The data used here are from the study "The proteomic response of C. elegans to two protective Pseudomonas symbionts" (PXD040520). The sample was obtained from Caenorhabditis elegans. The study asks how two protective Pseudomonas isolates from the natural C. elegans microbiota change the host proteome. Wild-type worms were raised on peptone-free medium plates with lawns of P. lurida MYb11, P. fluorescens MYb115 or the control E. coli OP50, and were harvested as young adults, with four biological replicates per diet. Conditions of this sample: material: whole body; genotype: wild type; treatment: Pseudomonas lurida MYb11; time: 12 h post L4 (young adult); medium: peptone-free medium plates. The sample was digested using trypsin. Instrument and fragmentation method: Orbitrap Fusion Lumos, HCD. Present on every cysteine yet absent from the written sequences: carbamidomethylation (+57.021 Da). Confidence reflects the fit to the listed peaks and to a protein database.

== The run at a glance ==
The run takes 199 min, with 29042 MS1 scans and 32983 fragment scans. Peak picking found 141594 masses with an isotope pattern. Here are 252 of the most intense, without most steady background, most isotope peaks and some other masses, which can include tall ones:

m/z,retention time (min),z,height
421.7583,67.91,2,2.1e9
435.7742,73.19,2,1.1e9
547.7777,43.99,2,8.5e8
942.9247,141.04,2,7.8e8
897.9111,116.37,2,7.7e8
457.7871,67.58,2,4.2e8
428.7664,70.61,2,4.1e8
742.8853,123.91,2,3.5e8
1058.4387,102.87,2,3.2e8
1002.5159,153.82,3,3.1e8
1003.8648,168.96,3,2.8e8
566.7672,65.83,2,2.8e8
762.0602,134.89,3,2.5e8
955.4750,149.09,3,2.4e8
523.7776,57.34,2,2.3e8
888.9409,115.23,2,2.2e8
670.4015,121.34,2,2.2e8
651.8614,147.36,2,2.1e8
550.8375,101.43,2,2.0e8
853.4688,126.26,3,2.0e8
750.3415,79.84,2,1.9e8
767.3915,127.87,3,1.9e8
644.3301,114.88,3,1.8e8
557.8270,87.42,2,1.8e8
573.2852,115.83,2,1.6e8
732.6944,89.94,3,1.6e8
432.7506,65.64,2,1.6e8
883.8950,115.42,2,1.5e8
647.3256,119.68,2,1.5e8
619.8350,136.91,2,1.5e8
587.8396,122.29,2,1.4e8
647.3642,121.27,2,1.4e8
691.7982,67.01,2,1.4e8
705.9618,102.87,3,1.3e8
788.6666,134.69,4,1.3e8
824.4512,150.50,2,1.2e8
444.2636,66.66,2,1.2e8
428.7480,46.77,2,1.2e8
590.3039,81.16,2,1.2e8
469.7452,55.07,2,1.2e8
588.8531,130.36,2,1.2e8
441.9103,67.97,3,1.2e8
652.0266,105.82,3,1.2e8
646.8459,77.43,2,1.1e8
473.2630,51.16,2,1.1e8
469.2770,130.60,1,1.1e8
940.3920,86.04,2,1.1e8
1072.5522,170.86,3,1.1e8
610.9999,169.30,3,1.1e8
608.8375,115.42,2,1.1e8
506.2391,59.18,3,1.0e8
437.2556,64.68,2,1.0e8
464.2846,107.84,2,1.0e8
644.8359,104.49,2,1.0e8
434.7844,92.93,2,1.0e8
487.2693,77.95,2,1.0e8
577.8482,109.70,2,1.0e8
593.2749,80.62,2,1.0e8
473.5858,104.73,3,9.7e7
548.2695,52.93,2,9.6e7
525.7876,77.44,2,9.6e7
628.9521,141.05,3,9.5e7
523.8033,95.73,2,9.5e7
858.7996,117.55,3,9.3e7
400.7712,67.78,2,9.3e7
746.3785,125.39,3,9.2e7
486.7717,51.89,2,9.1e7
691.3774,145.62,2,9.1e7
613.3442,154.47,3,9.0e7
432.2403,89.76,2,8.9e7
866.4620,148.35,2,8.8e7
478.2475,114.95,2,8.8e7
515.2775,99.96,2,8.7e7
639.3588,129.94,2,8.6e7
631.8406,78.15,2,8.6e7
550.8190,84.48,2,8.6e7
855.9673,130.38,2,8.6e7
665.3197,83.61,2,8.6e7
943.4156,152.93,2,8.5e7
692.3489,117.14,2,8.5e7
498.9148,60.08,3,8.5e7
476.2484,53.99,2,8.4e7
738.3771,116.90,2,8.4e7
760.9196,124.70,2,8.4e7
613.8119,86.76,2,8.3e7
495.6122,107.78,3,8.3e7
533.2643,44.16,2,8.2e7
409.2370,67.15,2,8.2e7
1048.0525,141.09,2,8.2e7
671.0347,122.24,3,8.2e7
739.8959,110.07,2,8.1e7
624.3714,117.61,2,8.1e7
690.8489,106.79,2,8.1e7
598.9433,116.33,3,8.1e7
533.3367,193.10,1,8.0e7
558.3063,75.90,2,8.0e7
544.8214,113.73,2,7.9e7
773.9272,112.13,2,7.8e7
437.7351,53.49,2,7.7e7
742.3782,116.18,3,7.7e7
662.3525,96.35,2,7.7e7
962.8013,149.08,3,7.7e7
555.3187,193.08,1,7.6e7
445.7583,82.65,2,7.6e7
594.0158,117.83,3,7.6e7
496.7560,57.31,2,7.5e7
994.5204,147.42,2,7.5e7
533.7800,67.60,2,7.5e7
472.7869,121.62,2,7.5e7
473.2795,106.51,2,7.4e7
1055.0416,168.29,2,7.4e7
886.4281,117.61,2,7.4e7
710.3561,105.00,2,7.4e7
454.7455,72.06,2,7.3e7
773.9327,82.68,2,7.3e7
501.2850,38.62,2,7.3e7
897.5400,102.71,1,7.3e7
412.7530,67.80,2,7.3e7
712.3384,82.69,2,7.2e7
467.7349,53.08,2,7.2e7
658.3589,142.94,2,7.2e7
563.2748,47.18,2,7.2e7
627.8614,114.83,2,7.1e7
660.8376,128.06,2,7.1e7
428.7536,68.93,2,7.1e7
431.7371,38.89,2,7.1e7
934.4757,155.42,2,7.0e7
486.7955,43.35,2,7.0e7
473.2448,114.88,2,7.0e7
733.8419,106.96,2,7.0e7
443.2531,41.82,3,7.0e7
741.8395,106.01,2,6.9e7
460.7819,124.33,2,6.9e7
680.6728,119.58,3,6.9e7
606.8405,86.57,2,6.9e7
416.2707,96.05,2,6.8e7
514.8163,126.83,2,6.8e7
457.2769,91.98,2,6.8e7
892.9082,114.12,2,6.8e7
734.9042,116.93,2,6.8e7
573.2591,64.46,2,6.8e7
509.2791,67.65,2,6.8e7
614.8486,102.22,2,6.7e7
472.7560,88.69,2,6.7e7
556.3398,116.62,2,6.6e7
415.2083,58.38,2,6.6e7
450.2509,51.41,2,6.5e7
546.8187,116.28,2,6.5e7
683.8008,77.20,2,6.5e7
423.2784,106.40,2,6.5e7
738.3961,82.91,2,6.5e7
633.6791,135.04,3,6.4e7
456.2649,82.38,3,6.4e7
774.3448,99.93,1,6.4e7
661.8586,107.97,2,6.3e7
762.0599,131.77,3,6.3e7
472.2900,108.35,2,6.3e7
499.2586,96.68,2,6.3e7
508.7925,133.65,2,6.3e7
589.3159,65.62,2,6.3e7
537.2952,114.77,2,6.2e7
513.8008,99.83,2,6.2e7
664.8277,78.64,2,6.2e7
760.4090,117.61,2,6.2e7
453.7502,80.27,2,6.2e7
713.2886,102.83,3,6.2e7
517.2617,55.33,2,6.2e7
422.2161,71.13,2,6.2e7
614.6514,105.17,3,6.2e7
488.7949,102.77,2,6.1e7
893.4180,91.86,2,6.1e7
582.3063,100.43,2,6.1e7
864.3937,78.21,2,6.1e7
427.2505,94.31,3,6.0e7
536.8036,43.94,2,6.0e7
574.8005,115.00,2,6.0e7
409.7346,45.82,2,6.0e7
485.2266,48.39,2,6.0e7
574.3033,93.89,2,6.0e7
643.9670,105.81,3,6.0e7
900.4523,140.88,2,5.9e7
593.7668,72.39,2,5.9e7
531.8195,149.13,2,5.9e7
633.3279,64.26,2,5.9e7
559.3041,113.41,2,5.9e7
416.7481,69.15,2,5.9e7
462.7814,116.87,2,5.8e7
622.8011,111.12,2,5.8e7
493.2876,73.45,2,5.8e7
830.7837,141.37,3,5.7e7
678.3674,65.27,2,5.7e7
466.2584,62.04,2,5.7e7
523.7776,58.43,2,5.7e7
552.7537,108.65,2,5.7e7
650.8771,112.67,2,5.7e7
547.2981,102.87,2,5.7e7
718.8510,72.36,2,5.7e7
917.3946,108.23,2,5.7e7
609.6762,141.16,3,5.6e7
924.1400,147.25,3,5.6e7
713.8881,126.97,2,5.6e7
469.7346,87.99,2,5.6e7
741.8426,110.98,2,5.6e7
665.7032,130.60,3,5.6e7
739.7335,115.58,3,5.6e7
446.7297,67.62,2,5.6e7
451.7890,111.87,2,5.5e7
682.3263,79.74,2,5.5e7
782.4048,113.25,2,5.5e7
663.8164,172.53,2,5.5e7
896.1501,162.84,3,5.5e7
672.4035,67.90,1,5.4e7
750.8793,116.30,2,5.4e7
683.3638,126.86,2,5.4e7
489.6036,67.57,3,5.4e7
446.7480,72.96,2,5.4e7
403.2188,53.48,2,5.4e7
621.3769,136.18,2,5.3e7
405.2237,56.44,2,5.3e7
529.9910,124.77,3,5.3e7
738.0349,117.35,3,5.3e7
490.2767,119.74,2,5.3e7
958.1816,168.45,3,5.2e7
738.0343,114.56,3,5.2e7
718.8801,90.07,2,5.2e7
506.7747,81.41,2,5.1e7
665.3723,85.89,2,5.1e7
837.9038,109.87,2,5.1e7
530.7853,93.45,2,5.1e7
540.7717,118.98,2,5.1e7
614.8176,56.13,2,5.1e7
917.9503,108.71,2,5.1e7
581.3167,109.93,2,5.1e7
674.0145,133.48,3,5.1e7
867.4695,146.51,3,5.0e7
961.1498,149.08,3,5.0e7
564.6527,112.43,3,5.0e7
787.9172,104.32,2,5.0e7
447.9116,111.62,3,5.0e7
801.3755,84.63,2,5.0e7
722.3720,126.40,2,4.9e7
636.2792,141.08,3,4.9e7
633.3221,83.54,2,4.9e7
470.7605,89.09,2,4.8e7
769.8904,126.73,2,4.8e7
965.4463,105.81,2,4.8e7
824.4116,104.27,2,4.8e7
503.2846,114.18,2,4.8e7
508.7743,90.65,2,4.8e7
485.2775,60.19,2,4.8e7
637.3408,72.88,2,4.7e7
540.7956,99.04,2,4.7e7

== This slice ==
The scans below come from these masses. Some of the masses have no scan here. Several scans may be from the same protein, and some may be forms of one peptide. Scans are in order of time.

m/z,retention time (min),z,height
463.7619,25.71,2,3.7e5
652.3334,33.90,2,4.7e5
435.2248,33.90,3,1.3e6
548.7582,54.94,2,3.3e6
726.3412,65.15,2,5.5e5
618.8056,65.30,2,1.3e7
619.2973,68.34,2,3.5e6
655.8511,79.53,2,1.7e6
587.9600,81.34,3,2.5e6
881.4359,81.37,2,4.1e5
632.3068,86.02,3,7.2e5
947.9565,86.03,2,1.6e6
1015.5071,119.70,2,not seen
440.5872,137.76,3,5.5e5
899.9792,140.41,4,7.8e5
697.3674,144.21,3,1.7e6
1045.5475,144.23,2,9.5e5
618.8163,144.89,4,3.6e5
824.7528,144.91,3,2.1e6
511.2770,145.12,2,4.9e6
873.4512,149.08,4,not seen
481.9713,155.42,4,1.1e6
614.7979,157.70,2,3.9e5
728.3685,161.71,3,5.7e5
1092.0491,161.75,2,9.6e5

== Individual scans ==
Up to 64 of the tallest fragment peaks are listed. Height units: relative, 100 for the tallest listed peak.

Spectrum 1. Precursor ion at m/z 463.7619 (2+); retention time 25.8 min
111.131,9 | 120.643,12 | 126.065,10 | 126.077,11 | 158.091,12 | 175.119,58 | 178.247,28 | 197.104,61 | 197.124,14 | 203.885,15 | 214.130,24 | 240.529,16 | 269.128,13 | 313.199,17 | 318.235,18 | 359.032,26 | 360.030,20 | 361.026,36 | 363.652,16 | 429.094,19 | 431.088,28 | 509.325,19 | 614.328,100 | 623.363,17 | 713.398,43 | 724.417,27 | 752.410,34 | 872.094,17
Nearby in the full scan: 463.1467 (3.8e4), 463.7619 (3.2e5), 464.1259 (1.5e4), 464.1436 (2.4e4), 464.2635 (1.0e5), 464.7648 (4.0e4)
Interpreted peaks: 175.119 is y1, 614.328 is y5, 713.398 is y6, 214.130 is b2, 313.199 is b3, 509.325 is b5, 623.363 is b6, 752.410 is b7, 158.091 is y1-NH3, 197.104 is b2-NH3, 724.417 is a7
Sequences that fit:
  GRVPVNER 0.99
From: Dihydrolipoyl dehydrogenase, mitochondrial (dld-1, O17953)

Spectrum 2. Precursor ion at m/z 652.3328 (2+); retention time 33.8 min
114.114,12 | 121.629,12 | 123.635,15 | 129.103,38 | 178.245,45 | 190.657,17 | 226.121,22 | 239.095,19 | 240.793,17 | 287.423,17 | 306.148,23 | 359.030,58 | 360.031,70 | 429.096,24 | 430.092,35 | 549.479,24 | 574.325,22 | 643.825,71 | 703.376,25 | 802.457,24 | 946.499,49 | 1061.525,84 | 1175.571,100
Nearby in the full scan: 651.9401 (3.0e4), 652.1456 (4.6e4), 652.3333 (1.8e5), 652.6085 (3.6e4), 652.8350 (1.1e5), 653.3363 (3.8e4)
Interpreted peaks: 703.376 is y6, 946.499 is y9, 1061.525 is y10, 1175.571 is y11, 226.121 is b2-NH3, 643.825 is parent-NH3²⁺
Sequences that fit:
  KNDGSVETINAR 0.99
From: Dihydrolipoyl dehydrogenase, mitochondrial (dld-1, O17953)

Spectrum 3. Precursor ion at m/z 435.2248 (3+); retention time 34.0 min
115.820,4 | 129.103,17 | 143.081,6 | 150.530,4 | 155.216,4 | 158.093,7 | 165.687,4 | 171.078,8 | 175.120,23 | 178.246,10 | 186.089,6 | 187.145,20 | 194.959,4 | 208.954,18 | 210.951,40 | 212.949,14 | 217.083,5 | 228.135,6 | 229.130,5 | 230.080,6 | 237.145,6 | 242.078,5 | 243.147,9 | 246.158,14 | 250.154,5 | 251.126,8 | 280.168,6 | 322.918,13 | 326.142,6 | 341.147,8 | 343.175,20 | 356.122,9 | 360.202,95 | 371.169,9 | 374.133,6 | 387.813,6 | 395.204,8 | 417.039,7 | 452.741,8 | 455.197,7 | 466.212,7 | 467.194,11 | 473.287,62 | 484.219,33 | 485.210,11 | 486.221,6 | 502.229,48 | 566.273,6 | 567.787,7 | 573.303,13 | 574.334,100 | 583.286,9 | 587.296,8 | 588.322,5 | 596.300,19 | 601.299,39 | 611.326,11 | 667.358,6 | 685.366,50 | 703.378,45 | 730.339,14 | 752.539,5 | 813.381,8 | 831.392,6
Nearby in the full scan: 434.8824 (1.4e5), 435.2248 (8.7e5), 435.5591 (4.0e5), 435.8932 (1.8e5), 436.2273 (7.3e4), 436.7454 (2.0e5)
Interpreted peaks: 175.120 is y1, 246.158 is y2, 360.202 is y3, 473.287 is y4, 237.145 is y4²⁺, 574.334 is y5, 703.378 is y6, 243.147 is b2, 502.229 is b5, 601.299 is b6, 730.339 is b7, 831.392 is b8, 158.093 is y1-NH3, 229.130 is y2-NH3, 343.175 is y3-NH3, 685.366 is y6-H2O, 341.147 is b3-NH3, 171.078 is b3-NH3²⁺, 484.219 is b5-H2O, 583.286 is b6-H2O, 813.381 is b8-H2O, 573.303 is a6, 186.089 is int NA, 228.135 is int IN, 230.080 is int ND, 374.133 is int NDGS
Sequences that fit:
  KNDGSVETINAR 0.99
From: Dihydrolipoyl dehydrogenase, mitochondrial (dld-1, O17953)

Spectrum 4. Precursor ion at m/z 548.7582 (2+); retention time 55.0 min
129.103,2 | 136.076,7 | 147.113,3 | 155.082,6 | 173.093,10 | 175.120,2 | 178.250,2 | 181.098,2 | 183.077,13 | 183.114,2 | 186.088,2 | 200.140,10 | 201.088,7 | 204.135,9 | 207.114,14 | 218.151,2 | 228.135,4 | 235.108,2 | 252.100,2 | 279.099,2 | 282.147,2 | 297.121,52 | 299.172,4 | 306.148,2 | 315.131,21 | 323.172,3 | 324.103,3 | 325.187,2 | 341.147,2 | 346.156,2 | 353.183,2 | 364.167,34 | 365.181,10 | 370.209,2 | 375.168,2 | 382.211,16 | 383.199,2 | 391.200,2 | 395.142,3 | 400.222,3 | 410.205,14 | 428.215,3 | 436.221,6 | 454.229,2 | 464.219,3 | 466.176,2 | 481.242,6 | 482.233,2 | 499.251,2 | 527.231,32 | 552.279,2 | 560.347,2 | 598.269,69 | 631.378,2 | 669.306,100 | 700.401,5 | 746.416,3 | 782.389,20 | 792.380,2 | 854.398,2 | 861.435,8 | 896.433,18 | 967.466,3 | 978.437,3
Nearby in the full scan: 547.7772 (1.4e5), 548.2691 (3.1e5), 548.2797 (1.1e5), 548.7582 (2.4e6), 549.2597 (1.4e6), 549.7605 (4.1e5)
Interpreted peaks: 147.113 is y1, 204.135 is y2, 364.167 is y3, 527.231 is y4, 598.269 is y5, 669.306 is y6, 782.389 is y7, 896.433 is y8, 967.466 is y9, 201.088 is b2, 315.131 is b3, 428.215 is b4, 499.251 is b5, 129.103 is y1-H2O, 346.156 is y3-H2O, 183.077 is b2-H2O, 297.121 is b3-H2O, 410.205 is b4-H2O, 481.242 is b5-H2O, 552.279 is b6-H2O, 173.093 is a2, 400.222 is a4, 186.088 is int AN, 200.140 is int NL-CO, 207.114 is int AY-CO, 228.135 is int NL, 235.108 is int AY, 299.172 is int ANL, 306.148 is int AAY, 324.103 is int YC, 370.209 is int ANLA, 395.142 is int AYC, 466.176 is int AAYC, 136.076 is imm. Y
Sequences that fit:
  EANLAAYCGK 0.99
From: Dihydrolipoyl dehydrogenase, mitochondrial (dld-1, O17953)

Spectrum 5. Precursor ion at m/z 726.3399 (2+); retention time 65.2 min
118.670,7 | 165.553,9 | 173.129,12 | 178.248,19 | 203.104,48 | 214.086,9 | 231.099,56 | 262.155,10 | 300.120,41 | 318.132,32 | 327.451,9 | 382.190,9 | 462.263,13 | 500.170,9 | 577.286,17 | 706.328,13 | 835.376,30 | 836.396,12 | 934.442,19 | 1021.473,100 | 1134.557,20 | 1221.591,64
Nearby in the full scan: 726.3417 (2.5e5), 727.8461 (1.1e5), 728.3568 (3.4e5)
Interpreted peaks: 462.263 is y4, 577.286 is y5, 706.328 is y6, 835.376 is y7, 934.442 is y8, 1021.473 is y9, 1134.557 is y10, 1221.591 is y11, 231.099 is b2, 318.132 is b3, 300.120 is b3-H2O, 203.104 is a2
Sequences that fit:
  TESISVEEDESVK 0.99
From: Conserved domain protein (C18E9.5, Q18091)

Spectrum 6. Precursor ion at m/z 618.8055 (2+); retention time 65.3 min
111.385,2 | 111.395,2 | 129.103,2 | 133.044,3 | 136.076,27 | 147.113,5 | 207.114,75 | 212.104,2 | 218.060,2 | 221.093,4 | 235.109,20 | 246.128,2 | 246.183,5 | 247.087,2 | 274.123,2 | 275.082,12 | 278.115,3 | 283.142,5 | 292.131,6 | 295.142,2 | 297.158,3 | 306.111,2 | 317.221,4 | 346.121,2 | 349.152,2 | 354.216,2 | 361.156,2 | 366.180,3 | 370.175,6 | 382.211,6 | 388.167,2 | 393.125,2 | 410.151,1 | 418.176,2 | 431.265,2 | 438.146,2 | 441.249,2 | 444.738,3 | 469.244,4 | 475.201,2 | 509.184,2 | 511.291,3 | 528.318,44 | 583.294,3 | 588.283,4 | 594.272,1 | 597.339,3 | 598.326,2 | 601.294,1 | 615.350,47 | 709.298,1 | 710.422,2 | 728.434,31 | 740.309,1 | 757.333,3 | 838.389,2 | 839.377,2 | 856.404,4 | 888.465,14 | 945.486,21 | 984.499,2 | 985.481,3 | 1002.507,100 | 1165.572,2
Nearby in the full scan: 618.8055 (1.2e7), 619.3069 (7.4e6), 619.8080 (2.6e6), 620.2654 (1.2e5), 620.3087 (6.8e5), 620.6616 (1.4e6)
Interpreted peaks: 147.113 is y1, 246.183 is y2, 317.221 is y3, 431.265 is y4, 528.318 is y5, 615.350 is y6, 728.434 is y7, 888.465 is y8, 444.738 is y8²⁺, 945.486 is y9, 1002.507 is y10, 1165.572 is y11, 583.294 is y11²⁺, 235.109 is b2, 292.131 is b3, 349.152 is b4, 509.184 is b5, 709.298 is b7, 129.103 is y1-H2O, 511.291 is y5-NH3, 597.339 is y6-H2O, 598.326 is y6-NH3, 710.422 is y7-H2O, 984.499 is y10-H2O, 985.481 is y10-NH3, 274.123 is b3-H2O, 207.114 is a2, 212.104 is int PN, 218.060 is int GC, 221.093 is int YG, 275.082 is int GGC, 278.115 is int YGG, 283.142 is int PNA, 361.156 is int CLS, 370.175 is int SPNA, 382.211 is int PNAV, 388.167 is int GGCL, 418.176 is int GCLS, 438.146 is int YGGC, 133.044 is imm. C(cam), 136.076 is imm. Y
Sequences that fit:
  AYGGCLSPNAVK 0.99
From: Large ribosomal subunit protein eL34 (rpl-34, A3QMC5)

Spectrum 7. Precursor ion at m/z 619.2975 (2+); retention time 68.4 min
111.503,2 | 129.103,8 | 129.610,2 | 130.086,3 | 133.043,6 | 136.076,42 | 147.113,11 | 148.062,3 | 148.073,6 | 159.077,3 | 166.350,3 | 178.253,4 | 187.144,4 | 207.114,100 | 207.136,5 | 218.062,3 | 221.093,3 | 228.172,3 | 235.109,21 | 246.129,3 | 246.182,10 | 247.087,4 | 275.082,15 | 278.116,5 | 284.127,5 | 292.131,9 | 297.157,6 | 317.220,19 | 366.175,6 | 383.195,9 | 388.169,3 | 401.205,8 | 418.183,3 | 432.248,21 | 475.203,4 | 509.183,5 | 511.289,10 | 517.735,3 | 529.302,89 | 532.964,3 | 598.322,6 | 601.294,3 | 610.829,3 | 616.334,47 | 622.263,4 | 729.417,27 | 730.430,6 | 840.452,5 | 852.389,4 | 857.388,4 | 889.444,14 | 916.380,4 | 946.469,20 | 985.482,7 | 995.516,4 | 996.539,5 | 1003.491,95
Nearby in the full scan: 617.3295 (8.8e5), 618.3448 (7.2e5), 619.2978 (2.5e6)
Against scan 6, this peptide measures about 0.98 Da heavier. Shared peaks include that scan's b2, b3, b5, y1, y2 and y3. Shifted by that mass: scan 6's y4 to 432.248, y5 to 529.302, y6 to 616.334, y7 to 729.417, y8 to 889.444.
Interpreted peaks: 147.113 is y1, 246.182 is y2, 317.220 is y3, 432.248 is y4, 529.302 is y5, 616.334 is y6, 729.417 is y7, 889.444 is y8, 946.469 is y9, 1003.491 is y10, 235.109 is b2, 292.131 is b3, 509.183 is b5, 622.263 is b6, 129.103 is y1-H2O, 130.086 is y1-NH3, 228.172 is y2-H2O, 598.322 is y6-H2O, 985.482 is y10-H2O, 207.114 is a2, 218.062 is int GC, 221.093 is int YG, 275.082 is int GGC, 278.116 is int YGG, 284.127 is int PN[Deamidated]A, 383.195 is int PN[Deamidated]AV, 388.169 is int GGCL, 133.043 is imm. C(cam), 136.076 is imm. Y
Sequences that fit:
  AYGGCLSPN[Deamidated]AVK 0.99
From: Large ribosomal subunit protein eL34 (rpl-34, A3QMC5)

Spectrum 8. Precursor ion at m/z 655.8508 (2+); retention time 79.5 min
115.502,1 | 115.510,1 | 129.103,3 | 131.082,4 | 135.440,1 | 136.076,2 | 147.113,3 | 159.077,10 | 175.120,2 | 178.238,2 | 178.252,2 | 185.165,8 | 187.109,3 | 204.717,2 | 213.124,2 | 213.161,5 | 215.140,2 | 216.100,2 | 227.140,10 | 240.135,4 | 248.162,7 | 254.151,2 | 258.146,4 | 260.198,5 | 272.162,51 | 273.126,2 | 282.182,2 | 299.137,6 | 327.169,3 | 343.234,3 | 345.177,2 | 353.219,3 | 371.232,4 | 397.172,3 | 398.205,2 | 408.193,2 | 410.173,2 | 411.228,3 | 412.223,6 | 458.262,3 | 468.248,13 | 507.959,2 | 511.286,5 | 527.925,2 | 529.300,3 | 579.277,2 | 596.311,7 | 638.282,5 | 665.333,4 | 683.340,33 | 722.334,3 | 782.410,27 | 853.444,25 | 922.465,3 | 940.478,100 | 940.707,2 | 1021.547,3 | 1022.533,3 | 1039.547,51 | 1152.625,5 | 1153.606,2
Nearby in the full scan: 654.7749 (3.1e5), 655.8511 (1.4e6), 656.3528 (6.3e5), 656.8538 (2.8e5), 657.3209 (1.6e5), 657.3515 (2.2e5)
Interpreted peaks: 147.113 is y1, 248.162 is y2, 411.228 is y3, 468.248 is y4, 596.311 is y5, 683.340 is y6, 782.410 is y7, 853.444 is y8, 940.478 is y9, 1039.547 is y10, 1152.625 is y11, 159.077 is b2, 272.162 is b3, 371.232 is b4, 458.262 is b5, 529.300 is b6, 129.103 is y1-H2O, 579.277 is y5-NH3, 665.333 is y6-H2O, 922.465 is y9-H2O, 1021.547 is y10-H2O, 254.151 is b3-H2O, 353.219 is b4-H2O, 511.286 is b6-H2O, 131.082 is a2, 343.234 is a4, 185.165 is int IV-CO, 187.109 is int VS, 213.161 is int IV, 216.100 is int SQ, 240.135 is int VSA-H2O, 258.146 is int VSA, 345.177 is int SAVS, 136.076 is imm. Y
Sequences that fit:
  SAIVSAVSQGYTK 0.99
From: Cytidine deaminase (cdd-2, Q20628)

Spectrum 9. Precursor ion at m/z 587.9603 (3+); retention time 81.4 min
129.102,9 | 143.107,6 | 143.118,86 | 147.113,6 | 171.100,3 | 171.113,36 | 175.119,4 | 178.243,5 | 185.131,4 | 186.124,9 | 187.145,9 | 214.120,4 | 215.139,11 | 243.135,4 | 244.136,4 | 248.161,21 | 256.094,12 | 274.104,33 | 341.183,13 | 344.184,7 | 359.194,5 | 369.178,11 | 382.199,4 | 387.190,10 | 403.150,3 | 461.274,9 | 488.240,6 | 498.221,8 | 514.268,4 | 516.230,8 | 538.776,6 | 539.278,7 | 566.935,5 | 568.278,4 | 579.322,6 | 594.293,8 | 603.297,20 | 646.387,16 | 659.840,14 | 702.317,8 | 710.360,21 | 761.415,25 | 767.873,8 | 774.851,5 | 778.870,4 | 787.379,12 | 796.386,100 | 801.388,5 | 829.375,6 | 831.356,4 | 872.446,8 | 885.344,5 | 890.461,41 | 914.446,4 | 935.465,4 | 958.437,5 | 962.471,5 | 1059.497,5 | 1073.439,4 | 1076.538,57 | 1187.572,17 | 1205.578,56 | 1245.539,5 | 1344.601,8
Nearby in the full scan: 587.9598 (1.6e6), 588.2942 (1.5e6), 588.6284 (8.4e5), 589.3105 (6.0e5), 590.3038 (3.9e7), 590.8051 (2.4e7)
Interpreted peaks: 147.113 is y1, 248.161 is y2, 461.274 is y4, 646.387 is y6, 761.415 is y7, 890.461 is y8, 1076.538 is y9, 538.776 is y9²⁺, 1205.578 is y10, 603.297 is y10²⁺, 659.840 is y11²⁺, 710.360 is y12²⁺, 767.873 is y13²⁺, 796.386 is y14²⁺, 171.113 is b2, 129.102 is y1-H2O, 872.446 is y8-H2O, 1187.572 is y10-H2O, 594.293 is y10-H2O²⁺, 787.379 is y14-H2O²⁺, 539.278 is b6-H2O, 143.118 is a2, 186.124 is int GK, 187.145 is int TI-CO, 214.120 is int NV, 215.139 is int TI, 243.135 is int IE, 256.094 is int GDT-H2O, 274.104 is int GDT, 344.184 is int TIE, 387.190 is int GDTI
Sequences that fit:
  AVGDTIEWEDGKNVTK 0.99
From: Nucleosome assembly protein 1-like 1 (nap-1, Q19007)

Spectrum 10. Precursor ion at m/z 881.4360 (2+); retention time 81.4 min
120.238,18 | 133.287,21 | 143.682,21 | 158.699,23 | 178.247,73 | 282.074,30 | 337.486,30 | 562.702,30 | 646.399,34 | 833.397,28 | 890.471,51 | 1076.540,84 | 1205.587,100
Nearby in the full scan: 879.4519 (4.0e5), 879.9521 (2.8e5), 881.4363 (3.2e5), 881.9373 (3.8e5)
The same neutral mass as scan 9, in a different charge state and at about the same time. Shared peaks include that scan's y6, y8, y9 and y10.
Interpreted peaks: 646.399 is y6, 890.471 is y8, 1076.540 is y9, 1205.587 is y10
Sequences that fit:
  AVGDTIEWEDGKNVTK 0.90
From: Nucleosome assembly protein 1-like 1 (nap-1, Q19007)

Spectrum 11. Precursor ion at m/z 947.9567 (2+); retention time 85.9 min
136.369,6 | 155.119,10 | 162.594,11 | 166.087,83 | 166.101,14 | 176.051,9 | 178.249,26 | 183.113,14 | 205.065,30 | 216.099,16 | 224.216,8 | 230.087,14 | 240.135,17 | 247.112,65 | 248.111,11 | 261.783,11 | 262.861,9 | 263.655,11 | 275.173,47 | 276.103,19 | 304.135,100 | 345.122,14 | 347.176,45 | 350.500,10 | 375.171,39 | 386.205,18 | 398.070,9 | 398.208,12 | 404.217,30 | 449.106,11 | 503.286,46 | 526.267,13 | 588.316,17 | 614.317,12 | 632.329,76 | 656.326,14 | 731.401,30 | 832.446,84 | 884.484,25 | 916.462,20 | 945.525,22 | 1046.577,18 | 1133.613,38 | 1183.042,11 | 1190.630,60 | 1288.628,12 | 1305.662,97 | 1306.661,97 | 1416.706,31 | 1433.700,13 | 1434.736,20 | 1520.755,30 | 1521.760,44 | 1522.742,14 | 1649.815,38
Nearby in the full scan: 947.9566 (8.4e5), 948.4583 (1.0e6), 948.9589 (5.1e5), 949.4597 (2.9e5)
Interpreted peaks: 275.173 is y3, 404.217 is y4, 503.286 is y5, 632.329 is y6, 731.401 is y7, 832.446 is y8, 945.525 is y9, 1046.577 is y10, 1133.613 is y11, 1190.630 is y12, 1305.662 is y13, 1520.755 is y15, 247.112 is b2, 304.135 is b3, 375.171 is b4, 386.205 is y4-H2O, 614.317 is y6-H2O, 1288.628 is y13-NH3, 1416.706 is y14-NH3, 183.113 is b2-CH4SO, 240.135 is b3-CH4SO, 398.208 is b5-CH4SO, 526.267 is b6-CH4SO, 347.176 is a4, 205.065 is int M[Oxidation]G, 216.099 is int SQ, 276.103 is int M[Oxidation]GA, 1306.661 is y13+i, 1521.760 is y15+i
Sequences that fit:
  VM[Oxidation]GASQN[Deamidated]GSTITVEVEGAK 0.99
From: Dihydrolipoyl dehydrogenase, mitochondrial (dld-1, O17953)

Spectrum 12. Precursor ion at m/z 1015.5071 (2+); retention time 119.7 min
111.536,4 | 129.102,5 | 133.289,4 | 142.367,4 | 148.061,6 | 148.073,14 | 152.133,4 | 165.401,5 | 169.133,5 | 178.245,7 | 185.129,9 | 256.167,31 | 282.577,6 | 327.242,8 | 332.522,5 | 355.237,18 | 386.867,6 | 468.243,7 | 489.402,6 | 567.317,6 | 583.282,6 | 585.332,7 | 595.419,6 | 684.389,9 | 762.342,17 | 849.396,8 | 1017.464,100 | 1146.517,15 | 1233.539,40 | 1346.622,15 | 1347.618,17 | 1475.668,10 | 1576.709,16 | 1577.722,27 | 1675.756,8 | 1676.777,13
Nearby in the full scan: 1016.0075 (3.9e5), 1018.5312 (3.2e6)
Interpreted peaks: 762.342 is y6, 1017.464 is y9, 1146.517 is y10, 1233.539 is y11, 1346.622 is y12, 1475.668 is y13, 1576.709 is y14, 185.129 is b2, 256.167 is b3, 355.237 is b4, 684.389 is b7, 327.242 is a4, 1347.618 is y12+i, 1577.722 is y14+i
Sequences that fit:
  AIAVVTELSEPASPCGLCR 0.99
From: Cytidine deaminase (cdd-2, Q20628)

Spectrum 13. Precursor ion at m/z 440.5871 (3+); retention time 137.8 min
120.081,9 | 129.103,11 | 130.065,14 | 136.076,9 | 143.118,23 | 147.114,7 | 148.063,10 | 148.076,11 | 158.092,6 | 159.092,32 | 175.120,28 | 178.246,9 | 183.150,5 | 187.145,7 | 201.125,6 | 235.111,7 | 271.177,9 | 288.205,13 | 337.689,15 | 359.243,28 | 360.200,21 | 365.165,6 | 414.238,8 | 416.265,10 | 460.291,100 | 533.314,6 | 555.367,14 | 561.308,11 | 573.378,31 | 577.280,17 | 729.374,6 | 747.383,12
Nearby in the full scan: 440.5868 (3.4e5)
Interpreted peaks: 175.120 is y1, 288.205 is y2, 359.243 is y3, 460.291 is y4, 573.378 is y5, 414.238 is b4, 561.308 is b5, 747.383 is b6, 158.092 is y1-NH3, 271.177 is y2-NH3, 555.367 is y5-H2O, 729.374 is b6-H2O, 143.118 is a2, 533.314 is a5, 577.280 is int KDFW, 120.081 is imm. F, 159.092 is imm. W
Sequences that fit:
  GIKDFWLTALR 0.99
From: Nucleosome assembly protein 1-like 1 (nap-1, Q19007)

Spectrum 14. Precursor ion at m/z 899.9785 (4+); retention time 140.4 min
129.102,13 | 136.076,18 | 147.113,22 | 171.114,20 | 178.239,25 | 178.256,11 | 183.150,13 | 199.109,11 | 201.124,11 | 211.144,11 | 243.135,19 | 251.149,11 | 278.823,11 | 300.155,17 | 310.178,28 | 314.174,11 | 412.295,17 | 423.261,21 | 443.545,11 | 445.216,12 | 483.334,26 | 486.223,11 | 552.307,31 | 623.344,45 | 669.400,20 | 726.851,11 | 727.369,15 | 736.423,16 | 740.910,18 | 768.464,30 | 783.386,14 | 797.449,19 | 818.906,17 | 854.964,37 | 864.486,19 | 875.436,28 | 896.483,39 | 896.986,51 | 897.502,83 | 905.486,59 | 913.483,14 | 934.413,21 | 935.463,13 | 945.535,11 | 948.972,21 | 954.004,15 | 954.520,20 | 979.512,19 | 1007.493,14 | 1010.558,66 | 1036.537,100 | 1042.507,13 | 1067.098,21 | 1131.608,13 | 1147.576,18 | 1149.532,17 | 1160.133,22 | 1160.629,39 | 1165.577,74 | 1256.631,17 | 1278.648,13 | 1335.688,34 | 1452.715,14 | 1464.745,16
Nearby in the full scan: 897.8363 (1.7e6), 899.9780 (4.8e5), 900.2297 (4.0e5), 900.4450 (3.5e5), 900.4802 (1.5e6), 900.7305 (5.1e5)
Interpreted peaks: 147.113 is y1, 310.178 is y2, 423.261 is y3, 552.307 is y4, 623.344 is y5, 736.423 is y6, 864.486 is y7, 979.512 is y8, 1036.537 is y9, 1165.577 is y10, 1278.648 is y11, 1335.688 is y12, 1464.745 is y13, 412.295 is b4, 483.334 is b5, 669.400 is b7, 768.464 is b8, 897.502 is b9, 740.910 is b14²⁺, 797.449 is b15²⁺, 854.964 is b16²⁺, 905.486 is b17²⁺, 954.004 is b18²⁺, 1010.558 is b19²⁺, 1067.098 is b20²⁺, 1131.608 is b21²⁺, 1160.133 is b22²⁺, 129.102 is y1-H2O, 1147.576 is y10-H2O, 896.483 is b17-H2O²⁺, 896.986 is b17-NH3²⁺, 171.114 is int VA, 183.150 is int PI-CO, 199.109 is int PT, 211.144 is int PI, 243.135 is int LE, 300.155 is int LEG, 314.174 is int LAE, 486.223 is int EQID, 136.076 is imm. Y, 1160.629 is b22²⁺+i
Sequences that fit:
  KAIVAGEVEPTKEQIDTPILEGLEGDQLAELYK 0.99
From: Nucleosome assembly protein 1-like 1 (nap-1, Q19007)

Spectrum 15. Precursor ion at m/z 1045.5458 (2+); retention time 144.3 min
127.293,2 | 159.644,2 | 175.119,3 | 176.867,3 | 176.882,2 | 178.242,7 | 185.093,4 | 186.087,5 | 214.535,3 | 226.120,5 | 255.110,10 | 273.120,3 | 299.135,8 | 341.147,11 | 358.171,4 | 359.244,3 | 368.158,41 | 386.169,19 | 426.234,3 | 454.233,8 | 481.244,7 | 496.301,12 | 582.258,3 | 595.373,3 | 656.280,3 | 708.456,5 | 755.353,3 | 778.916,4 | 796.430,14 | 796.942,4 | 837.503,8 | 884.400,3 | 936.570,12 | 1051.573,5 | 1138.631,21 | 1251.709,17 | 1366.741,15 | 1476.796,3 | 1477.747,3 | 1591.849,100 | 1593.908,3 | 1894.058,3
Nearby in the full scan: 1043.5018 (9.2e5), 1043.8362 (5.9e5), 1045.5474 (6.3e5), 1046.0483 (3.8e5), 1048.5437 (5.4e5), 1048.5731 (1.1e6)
Interpreted peaks: 175.119 is y1, 359.244 is y3, 496.301 is y4, 595.373 is y5, 708.456 is y6, 837.503 is y7, 936.570 is y8, 1138.631 is y10, 1251.709 is y11, 1366.741 is y12, 1591.849 is y14, 796.430 is y14²⁺, 185.093 is b2, 299.135 is b3, 386.169 is b4, 1476.796 is y13-H2O, 368.158 is b4-H2O, 481.244 is b5-H2O, 1477.747 is b14-H2O, 358.171 is a4, 186.087 is int AN, 226.120 is int PQ, 255.110 is int ANS-H2O, 273.120 is int ANS, 341.147 is int PQD, 426.234 is int SLPQ, 454.233 is int LPQD
Sequences that fit:
  [Acetyl]-AANSLPQDISDVELVHLAR 0.99
From: Cytidine deaminase (cdd-2, Q20628)

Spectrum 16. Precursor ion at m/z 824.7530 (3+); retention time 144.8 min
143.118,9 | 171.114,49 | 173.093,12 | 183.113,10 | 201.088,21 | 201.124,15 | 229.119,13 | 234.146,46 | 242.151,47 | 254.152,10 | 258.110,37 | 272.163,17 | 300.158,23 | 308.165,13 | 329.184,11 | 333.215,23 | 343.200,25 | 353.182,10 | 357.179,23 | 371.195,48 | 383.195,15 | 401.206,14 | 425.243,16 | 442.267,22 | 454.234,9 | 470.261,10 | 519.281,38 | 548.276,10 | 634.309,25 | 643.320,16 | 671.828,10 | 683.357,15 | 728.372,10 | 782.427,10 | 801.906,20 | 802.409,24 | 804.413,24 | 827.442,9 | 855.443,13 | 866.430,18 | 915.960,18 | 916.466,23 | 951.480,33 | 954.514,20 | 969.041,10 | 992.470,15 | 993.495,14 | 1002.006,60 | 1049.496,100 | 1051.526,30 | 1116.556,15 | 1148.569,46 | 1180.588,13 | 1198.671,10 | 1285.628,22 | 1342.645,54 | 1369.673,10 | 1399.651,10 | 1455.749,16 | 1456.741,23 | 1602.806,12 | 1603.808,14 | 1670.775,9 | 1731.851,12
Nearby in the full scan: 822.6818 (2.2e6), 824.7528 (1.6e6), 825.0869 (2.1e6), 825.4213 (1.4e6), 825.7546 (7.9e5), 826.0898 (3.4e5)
Interpreted peaks: 234.146 is y2, 333.215 is y3, 519.281 is y5, 634.309 is y6, 804.413 is y8, 992.470 is y10, 1049.496 is y11, 1148.569 is y12, 1285.628 is y13, 643.320 is y13²⁺, 1342.645 is y14, 671.828 is y14²⁺, 728.372 is y15²⁺, 1602.806 is y16, 801.906 is y16²⁺, 1731.851 is y17, 866.430 is y17²⁺, 915.960 is y18²⁺, 951.480 is y19²⁺, 1002.006 is y20²⁺, 171.114 is b2, 242.151 is b3, 371.195 is b4, 470.261 is b5, 993.495 is y20-NH3²⁺, 353.182 is b4-H2O, 143.118 is a2, 343.200 is a4, 442.267 is a5, 173.093 is int TA, 183.113 is int VT-H2O, 201.088 is int AE, 201.124 is int VT, 229.119 is int EV, 254.152 is int VTA-H2O, 258.110 is int GAE, 272.163 is int VTA, 300.158 is int AEV, 357.179 is int GAEV, 401.206 is int AEVT, 802.409 is y16²⁺+i, 916.466 is y18²⁺+i, 1603.808 is y16+i
Sequences that fit:
  LGAEVTAVEFLGHVGGMGIDGEVSK 0.99
From: Dihydrolipoyl dehydrogenase, mitochondrial (dld-1, O17953)

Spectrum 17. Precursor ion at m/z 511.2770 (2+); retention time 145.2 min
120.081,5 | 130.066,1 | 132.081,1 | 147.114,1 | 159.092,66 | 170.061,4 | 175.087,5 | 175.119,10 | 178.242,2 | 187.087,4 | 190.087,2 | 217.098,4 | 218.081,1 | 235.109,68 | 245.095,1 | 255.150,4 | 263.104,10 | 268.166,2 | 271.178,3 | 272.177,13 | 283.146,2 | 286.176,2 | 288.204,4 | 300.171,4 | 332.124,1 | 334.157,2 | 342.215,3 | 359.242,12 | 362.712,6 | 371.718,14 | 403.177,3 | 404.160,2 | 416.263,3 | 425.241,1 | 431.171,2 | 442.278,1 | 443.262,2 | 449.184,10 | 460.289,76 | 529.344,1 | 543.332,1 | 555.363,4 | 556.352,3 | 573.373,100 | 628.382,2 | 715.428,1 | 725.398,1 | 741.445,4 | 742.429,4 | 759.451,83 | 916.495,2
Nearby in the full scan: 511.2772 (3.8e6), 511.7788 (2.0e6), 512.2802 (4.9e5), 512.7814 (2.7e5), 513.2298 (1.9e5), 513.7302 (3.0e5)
Compared with scan 13, this peptide measures about 298.20 Da lighter. Shared peaks include scan 13's y1, y2, y3, y4 and y5. Shifted by that mass: that scan's b5 to 263.104 (b2 here), b6 to 449.184 (b3 here).
Interpreted peaks: 175.119 is y1, 288.204 is y2, 359.242 is y3, 460.289 is y4, 573.373 is y5, 759.451 is y6, 263.104 is b2, 449.184 is b3, 271.178 is y2-NH3, 342.215 is y3-NH3, 442.278 is y4-H2O, 443.262 is y4-NH3, 555.363 is y5-H2O, 556.352 is y5-NH3, 741.445 is y6-H2O, 742.429 is y6-NH3, 371.718 is y6-NH3²⁺, 245.095 is b2-H2O, 431.171 is b3-H2O, 235.109 is a2, 268.166 is int LTA-H2O, 272.177 is int WL-CO, 286.176 is int LTA, 300.171 is int WL, 334.157 is int FW, 120.081 is imm. F, 159.092 is imm. W
Sequences that fit:
  DFWLTALR 0.99
From: Nucleosome assembly protein 1-like 1 (nap-1, Q19007)

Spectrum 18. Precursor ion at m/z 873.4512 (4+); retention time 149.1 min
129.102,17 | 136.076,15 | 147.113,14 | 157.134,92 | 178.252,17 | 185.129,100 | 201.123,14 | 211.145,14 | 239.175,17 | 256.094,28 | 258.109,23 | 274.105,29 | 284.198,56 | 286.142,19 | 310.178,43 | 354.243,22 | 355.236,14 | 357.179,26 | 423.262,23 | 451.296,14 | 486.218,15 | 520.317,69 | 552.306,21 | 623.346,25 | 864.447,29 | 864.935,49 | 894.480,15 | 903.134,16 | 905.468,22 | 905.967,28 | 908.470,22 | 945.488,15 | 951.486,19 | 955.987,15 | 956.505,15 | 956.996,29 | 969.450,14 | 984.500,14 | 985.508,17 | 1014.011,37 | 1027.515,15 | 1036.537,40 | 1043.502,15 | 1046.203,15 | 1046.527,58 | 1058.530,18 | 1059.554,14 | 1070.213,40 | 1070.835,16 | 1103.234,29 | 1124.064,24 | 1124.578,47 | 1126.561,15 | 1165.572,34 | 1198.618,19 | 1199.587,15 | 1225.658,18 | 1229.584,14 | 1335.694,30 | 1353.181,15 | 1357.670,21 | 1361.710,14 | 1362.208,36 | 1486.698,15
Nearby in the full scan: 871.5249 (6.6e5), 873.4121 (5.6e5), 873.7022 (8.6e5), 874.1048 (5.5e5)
Compared with scan 14, this peptide measures about 106.11 Da lighter. The peaks in common include that scan's y1, y2, y3, y4, y5, y9, y10 and y12.
Interpreted peaks: 147.113 is y1, 310.178 is y2, 423.262 is y3, 552.306 is y4, 623.346 is y5, 1036.537 is y9, 1165.572 is y10, 1335.694 is y12, 1486.698 is y13, 905.468 is y16²⁺, 955.987 is y17²⁺, 1198.618 is y21²⁺, 1361.710 is y24²⁺, 1046.203 is y28³⁺, 185.129 is b2, 284.198 is b3, 355.236 is b4, 129.102 is y1-H2O, 1353.181 is y24-NH3²⁺, 157.134 is a2, 258.109 is int AGE, 286.142 is int GEV, 357.179 is int QID, 486.218 is int EQID, 136.076 is imm. Y, 905.967 is y16²⁺+i, 1362.208 is y24²⁺+i
Sequences that fit:
  AIVAGEVEPTKEQIDTPILEGLEGDQLAELYK and a sodium ion in place of a proton (+21.982 Da), position not fixed by the fragments 0.90
From: Nucleosome assembly protein 1-like 1 (nap-1, Q19007)

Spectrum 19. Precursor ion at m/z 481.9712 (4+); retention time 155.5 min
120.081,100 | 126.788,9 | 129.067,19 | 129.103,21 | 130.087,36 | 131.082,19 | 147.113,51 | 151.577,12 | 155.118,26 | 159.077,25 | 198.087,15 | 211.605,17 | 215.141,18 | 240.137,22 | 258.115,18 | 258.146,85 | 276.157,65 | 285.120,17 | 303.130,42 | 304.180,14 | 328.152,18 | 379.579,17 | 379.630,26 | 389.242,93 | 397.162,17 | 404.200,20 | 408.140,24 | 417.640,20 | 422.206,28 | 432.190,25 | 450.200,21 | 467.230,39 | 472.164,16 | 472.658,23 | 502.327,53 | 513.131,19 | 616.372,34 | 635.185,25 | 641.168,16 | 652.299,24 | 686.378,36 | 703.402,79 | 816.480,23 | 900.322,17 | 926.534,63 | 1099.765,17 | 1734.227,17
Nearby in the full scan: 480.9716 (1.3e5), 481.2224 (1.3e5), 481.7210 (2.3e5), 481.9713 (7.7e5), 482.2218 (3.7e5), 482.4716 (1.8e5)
Interpreted peaks: no assignments
Sequences that fit: no peptide assigned

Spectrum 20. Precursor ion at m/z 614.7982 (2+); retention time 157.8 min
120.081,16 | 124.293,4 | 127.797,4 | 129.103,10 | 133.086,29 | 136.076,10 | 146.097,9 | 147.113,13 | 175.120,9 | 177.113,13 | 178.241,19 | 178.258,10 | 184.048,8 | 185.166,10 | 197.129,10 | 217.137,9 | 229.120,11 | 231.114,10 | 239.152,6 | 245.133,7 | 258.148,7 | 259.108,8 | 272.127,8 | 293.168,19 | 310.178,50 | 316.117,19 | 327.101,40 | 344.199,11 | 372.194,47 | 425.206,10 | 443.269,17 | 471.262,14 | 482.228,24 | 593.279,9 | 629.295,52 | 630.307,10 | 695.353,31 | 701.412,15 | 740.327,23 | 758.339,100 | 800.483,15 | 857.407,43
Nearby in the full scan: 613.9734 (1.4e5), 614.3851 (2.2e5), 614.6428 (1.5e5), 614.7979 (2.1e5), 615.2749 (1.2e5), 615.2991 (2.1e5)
Interpreted peaks: 147.113 is y1, 310.178 is y2, 425.206 is y3, 482.228 is y4, 629.295 is y5, 758.339 is y6, 857.407 is y7, 259.108 is b2, 372.194 is b3, 471.262 is b4, 129.103 is y1-H2O, 740.327 is y6-H2O, 231.114 is a2, 344.199 is a3, 443.269 is a4, 229.120 is int VE, 120.081 is imm. F, 136.076 is imm. Y
Sequences that fit:
  [Gln->pyro-Glu]-QFLVEFGDYK 0.99
From: Cytidine deaminase (cdd-2, Q20628)

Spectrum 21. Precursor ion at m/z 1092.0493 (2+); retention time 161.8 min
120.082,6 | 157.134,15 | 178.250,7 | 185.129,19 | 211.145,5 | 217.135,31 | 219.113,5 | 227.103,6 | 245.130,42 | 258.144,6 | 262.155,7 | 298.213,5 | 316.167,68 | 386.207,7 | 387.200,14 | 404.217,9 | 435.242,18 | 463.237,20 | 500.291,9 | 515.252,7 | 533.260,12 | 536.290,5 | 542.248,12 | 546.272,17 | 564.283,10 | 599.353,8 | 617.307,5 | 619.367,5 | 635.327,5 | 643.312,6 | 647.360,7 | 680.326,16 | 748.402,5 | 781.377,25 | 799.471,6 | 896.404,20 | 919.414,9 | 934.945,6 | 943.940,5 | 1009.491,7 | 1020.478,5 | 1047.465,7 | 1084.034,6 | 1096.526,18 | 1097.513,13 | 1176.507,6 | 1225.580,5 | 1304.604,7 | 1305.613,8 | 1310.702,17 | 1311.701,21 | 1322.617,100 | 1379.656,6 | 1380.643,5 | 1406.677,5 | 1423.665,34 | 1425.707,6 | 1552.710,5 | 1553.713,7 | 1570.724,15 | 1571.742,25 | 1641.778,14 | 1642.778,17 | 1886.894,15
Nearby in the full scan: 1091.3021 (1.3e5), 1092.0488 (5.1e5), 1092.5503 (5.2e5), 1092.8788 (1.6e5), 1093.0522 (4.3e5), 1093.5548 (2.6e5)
Interpreted peaks: 404.217 is y3, 533.260 is y4, 680.326 is y5, 781.377 is y6, 896.404 is y7, 1009.491 is y8, 1096.526 is y9, 1225.580 is y10, 1322.617 is y11, 1423.665 is y12, 1570.724 is y13, 1641.778 is y14, 185.129 is b2, 298.213 is b3, 258.144 is y2-H2O, 386.207 is y3-H2O, 515.252 is y4-H2O, 1304.604 is y11-H2O, 1305.613 is y11-NH3, 1552.710 is y13-H2O, 1553.713 is y13-NH3, 934.945 is y16-NH3²⁺, 157.134 is a2, 211.145 is int LP, 217.135 is int PF-CO, 219.113 is int FA, 227.103 is int PE, 245.130 is int PF, 316.167 is int PFA, 463.237 is int PFAF, 542.248 is int PESLD, 564.283 is int PFAFT, 120.082 is imm. F, 1642.778 is y14+i
Sequences that fit:
  ALLPFAFTPESLDTFEQEK 0.99
From: Cytidine deaminase (cdd-2, Q20628)

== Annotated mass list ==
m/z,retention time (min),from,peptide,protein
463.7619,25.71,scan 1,GRVPVNER,dld-1
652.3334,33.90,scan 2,KNDGSVETINAR,dld-1
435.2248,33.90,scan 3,KNDGSVETINAR,dld-1
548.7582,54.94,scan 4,EANLAAYCGK,dld-1
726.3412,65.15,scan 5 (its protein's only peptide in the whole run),TESISVEEDESVK,C18E9.5 (rests on one peptide)
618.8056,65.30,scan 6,AYGGCLSPNAVK,rpl-34
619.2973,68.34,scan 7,AYGGCLSPN[Deamidated]AVK,rpl-34
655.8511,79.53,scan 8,SAIVSAVSQGYTK,cdd-2
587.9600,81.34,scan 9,AVGDTIEWEDGKNVTK,nap-1
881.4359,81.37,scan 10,AVGDTIEWEDGKNVTK,nap-1
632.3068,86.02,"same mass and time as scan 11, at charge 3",VM[Oxidation]GASQN[Deamidated]GSTITVEVEGAK,dld-1
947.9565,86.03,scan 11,VM[Oxidation]GASQN[Deamidated]GSTITVEVEGAK,dld-1
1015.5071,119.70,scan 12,AIAVVTELSEPASPCGLCR,cdd-2
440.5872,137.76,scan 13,GIKDFWLTALR,nap-1
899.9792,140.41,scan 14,KAIVAGEVEPTKEQIDTPILEGLEGDQLAELYK,nap-1
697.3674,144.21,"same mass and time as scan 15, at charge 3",[Acetyl]-AANSLPQDISDVELVHLAR,cdd-2
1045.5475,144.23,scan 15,[Acetyl]-AANSLPQDISDVELVHLAR,cdd-2
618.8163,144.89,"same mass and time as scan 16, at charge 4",LGAEVTAVEFLGHVGGMGIDGEVSK,dld-1
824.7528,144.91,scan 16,LGAEVTAVEFLGHVGGMGIDGEVSK,dld-1
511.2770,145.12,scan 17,DFWLTALR,nap-1
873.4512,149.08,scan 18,AIVAGEVEPTKEQIDTPILEGLEGDQLAELYK with a sodium ion in place of a proton (+21.982 Da); the site is not settled,nap-1
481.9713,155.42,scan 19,unknown,-
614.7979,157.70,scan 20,[Gln->pyro-Glu]-QFLVEFGDYK,cdd-2
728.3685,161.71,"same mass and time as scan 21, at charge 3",ALLPFAFTPESLDTFEQEK,cdd-2
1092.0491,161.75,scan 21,ALLPFAFTPESLDTFEQEK,cdd-2

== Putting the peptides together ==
- Scans 1, 2, 3, 4, 11 and 16: 5 peptides of Dihydrolipoyl dehydrogenase, mitochondrial (dld-1, O17953). These scans cover residues 152-163, 221-245, 264-282, 320-327 and 481-490 of its 495 residues.
- Scans 8, 12, 15, 20 and 21: 5 peptides of Cytidine deaminase (cdd-2, Q20628). These scans cover residues 2-20, 66-78, 81-109 and 127-145 of its 166 residues.
- Scans 9, 10, 13, 14, 17 and 18: 5 peptides of Nucleosome assembly protein 1-like 1 (nap-1, Q19007). These scans cover residues 70-102, 112-122 and 199-214 of its 316 residues.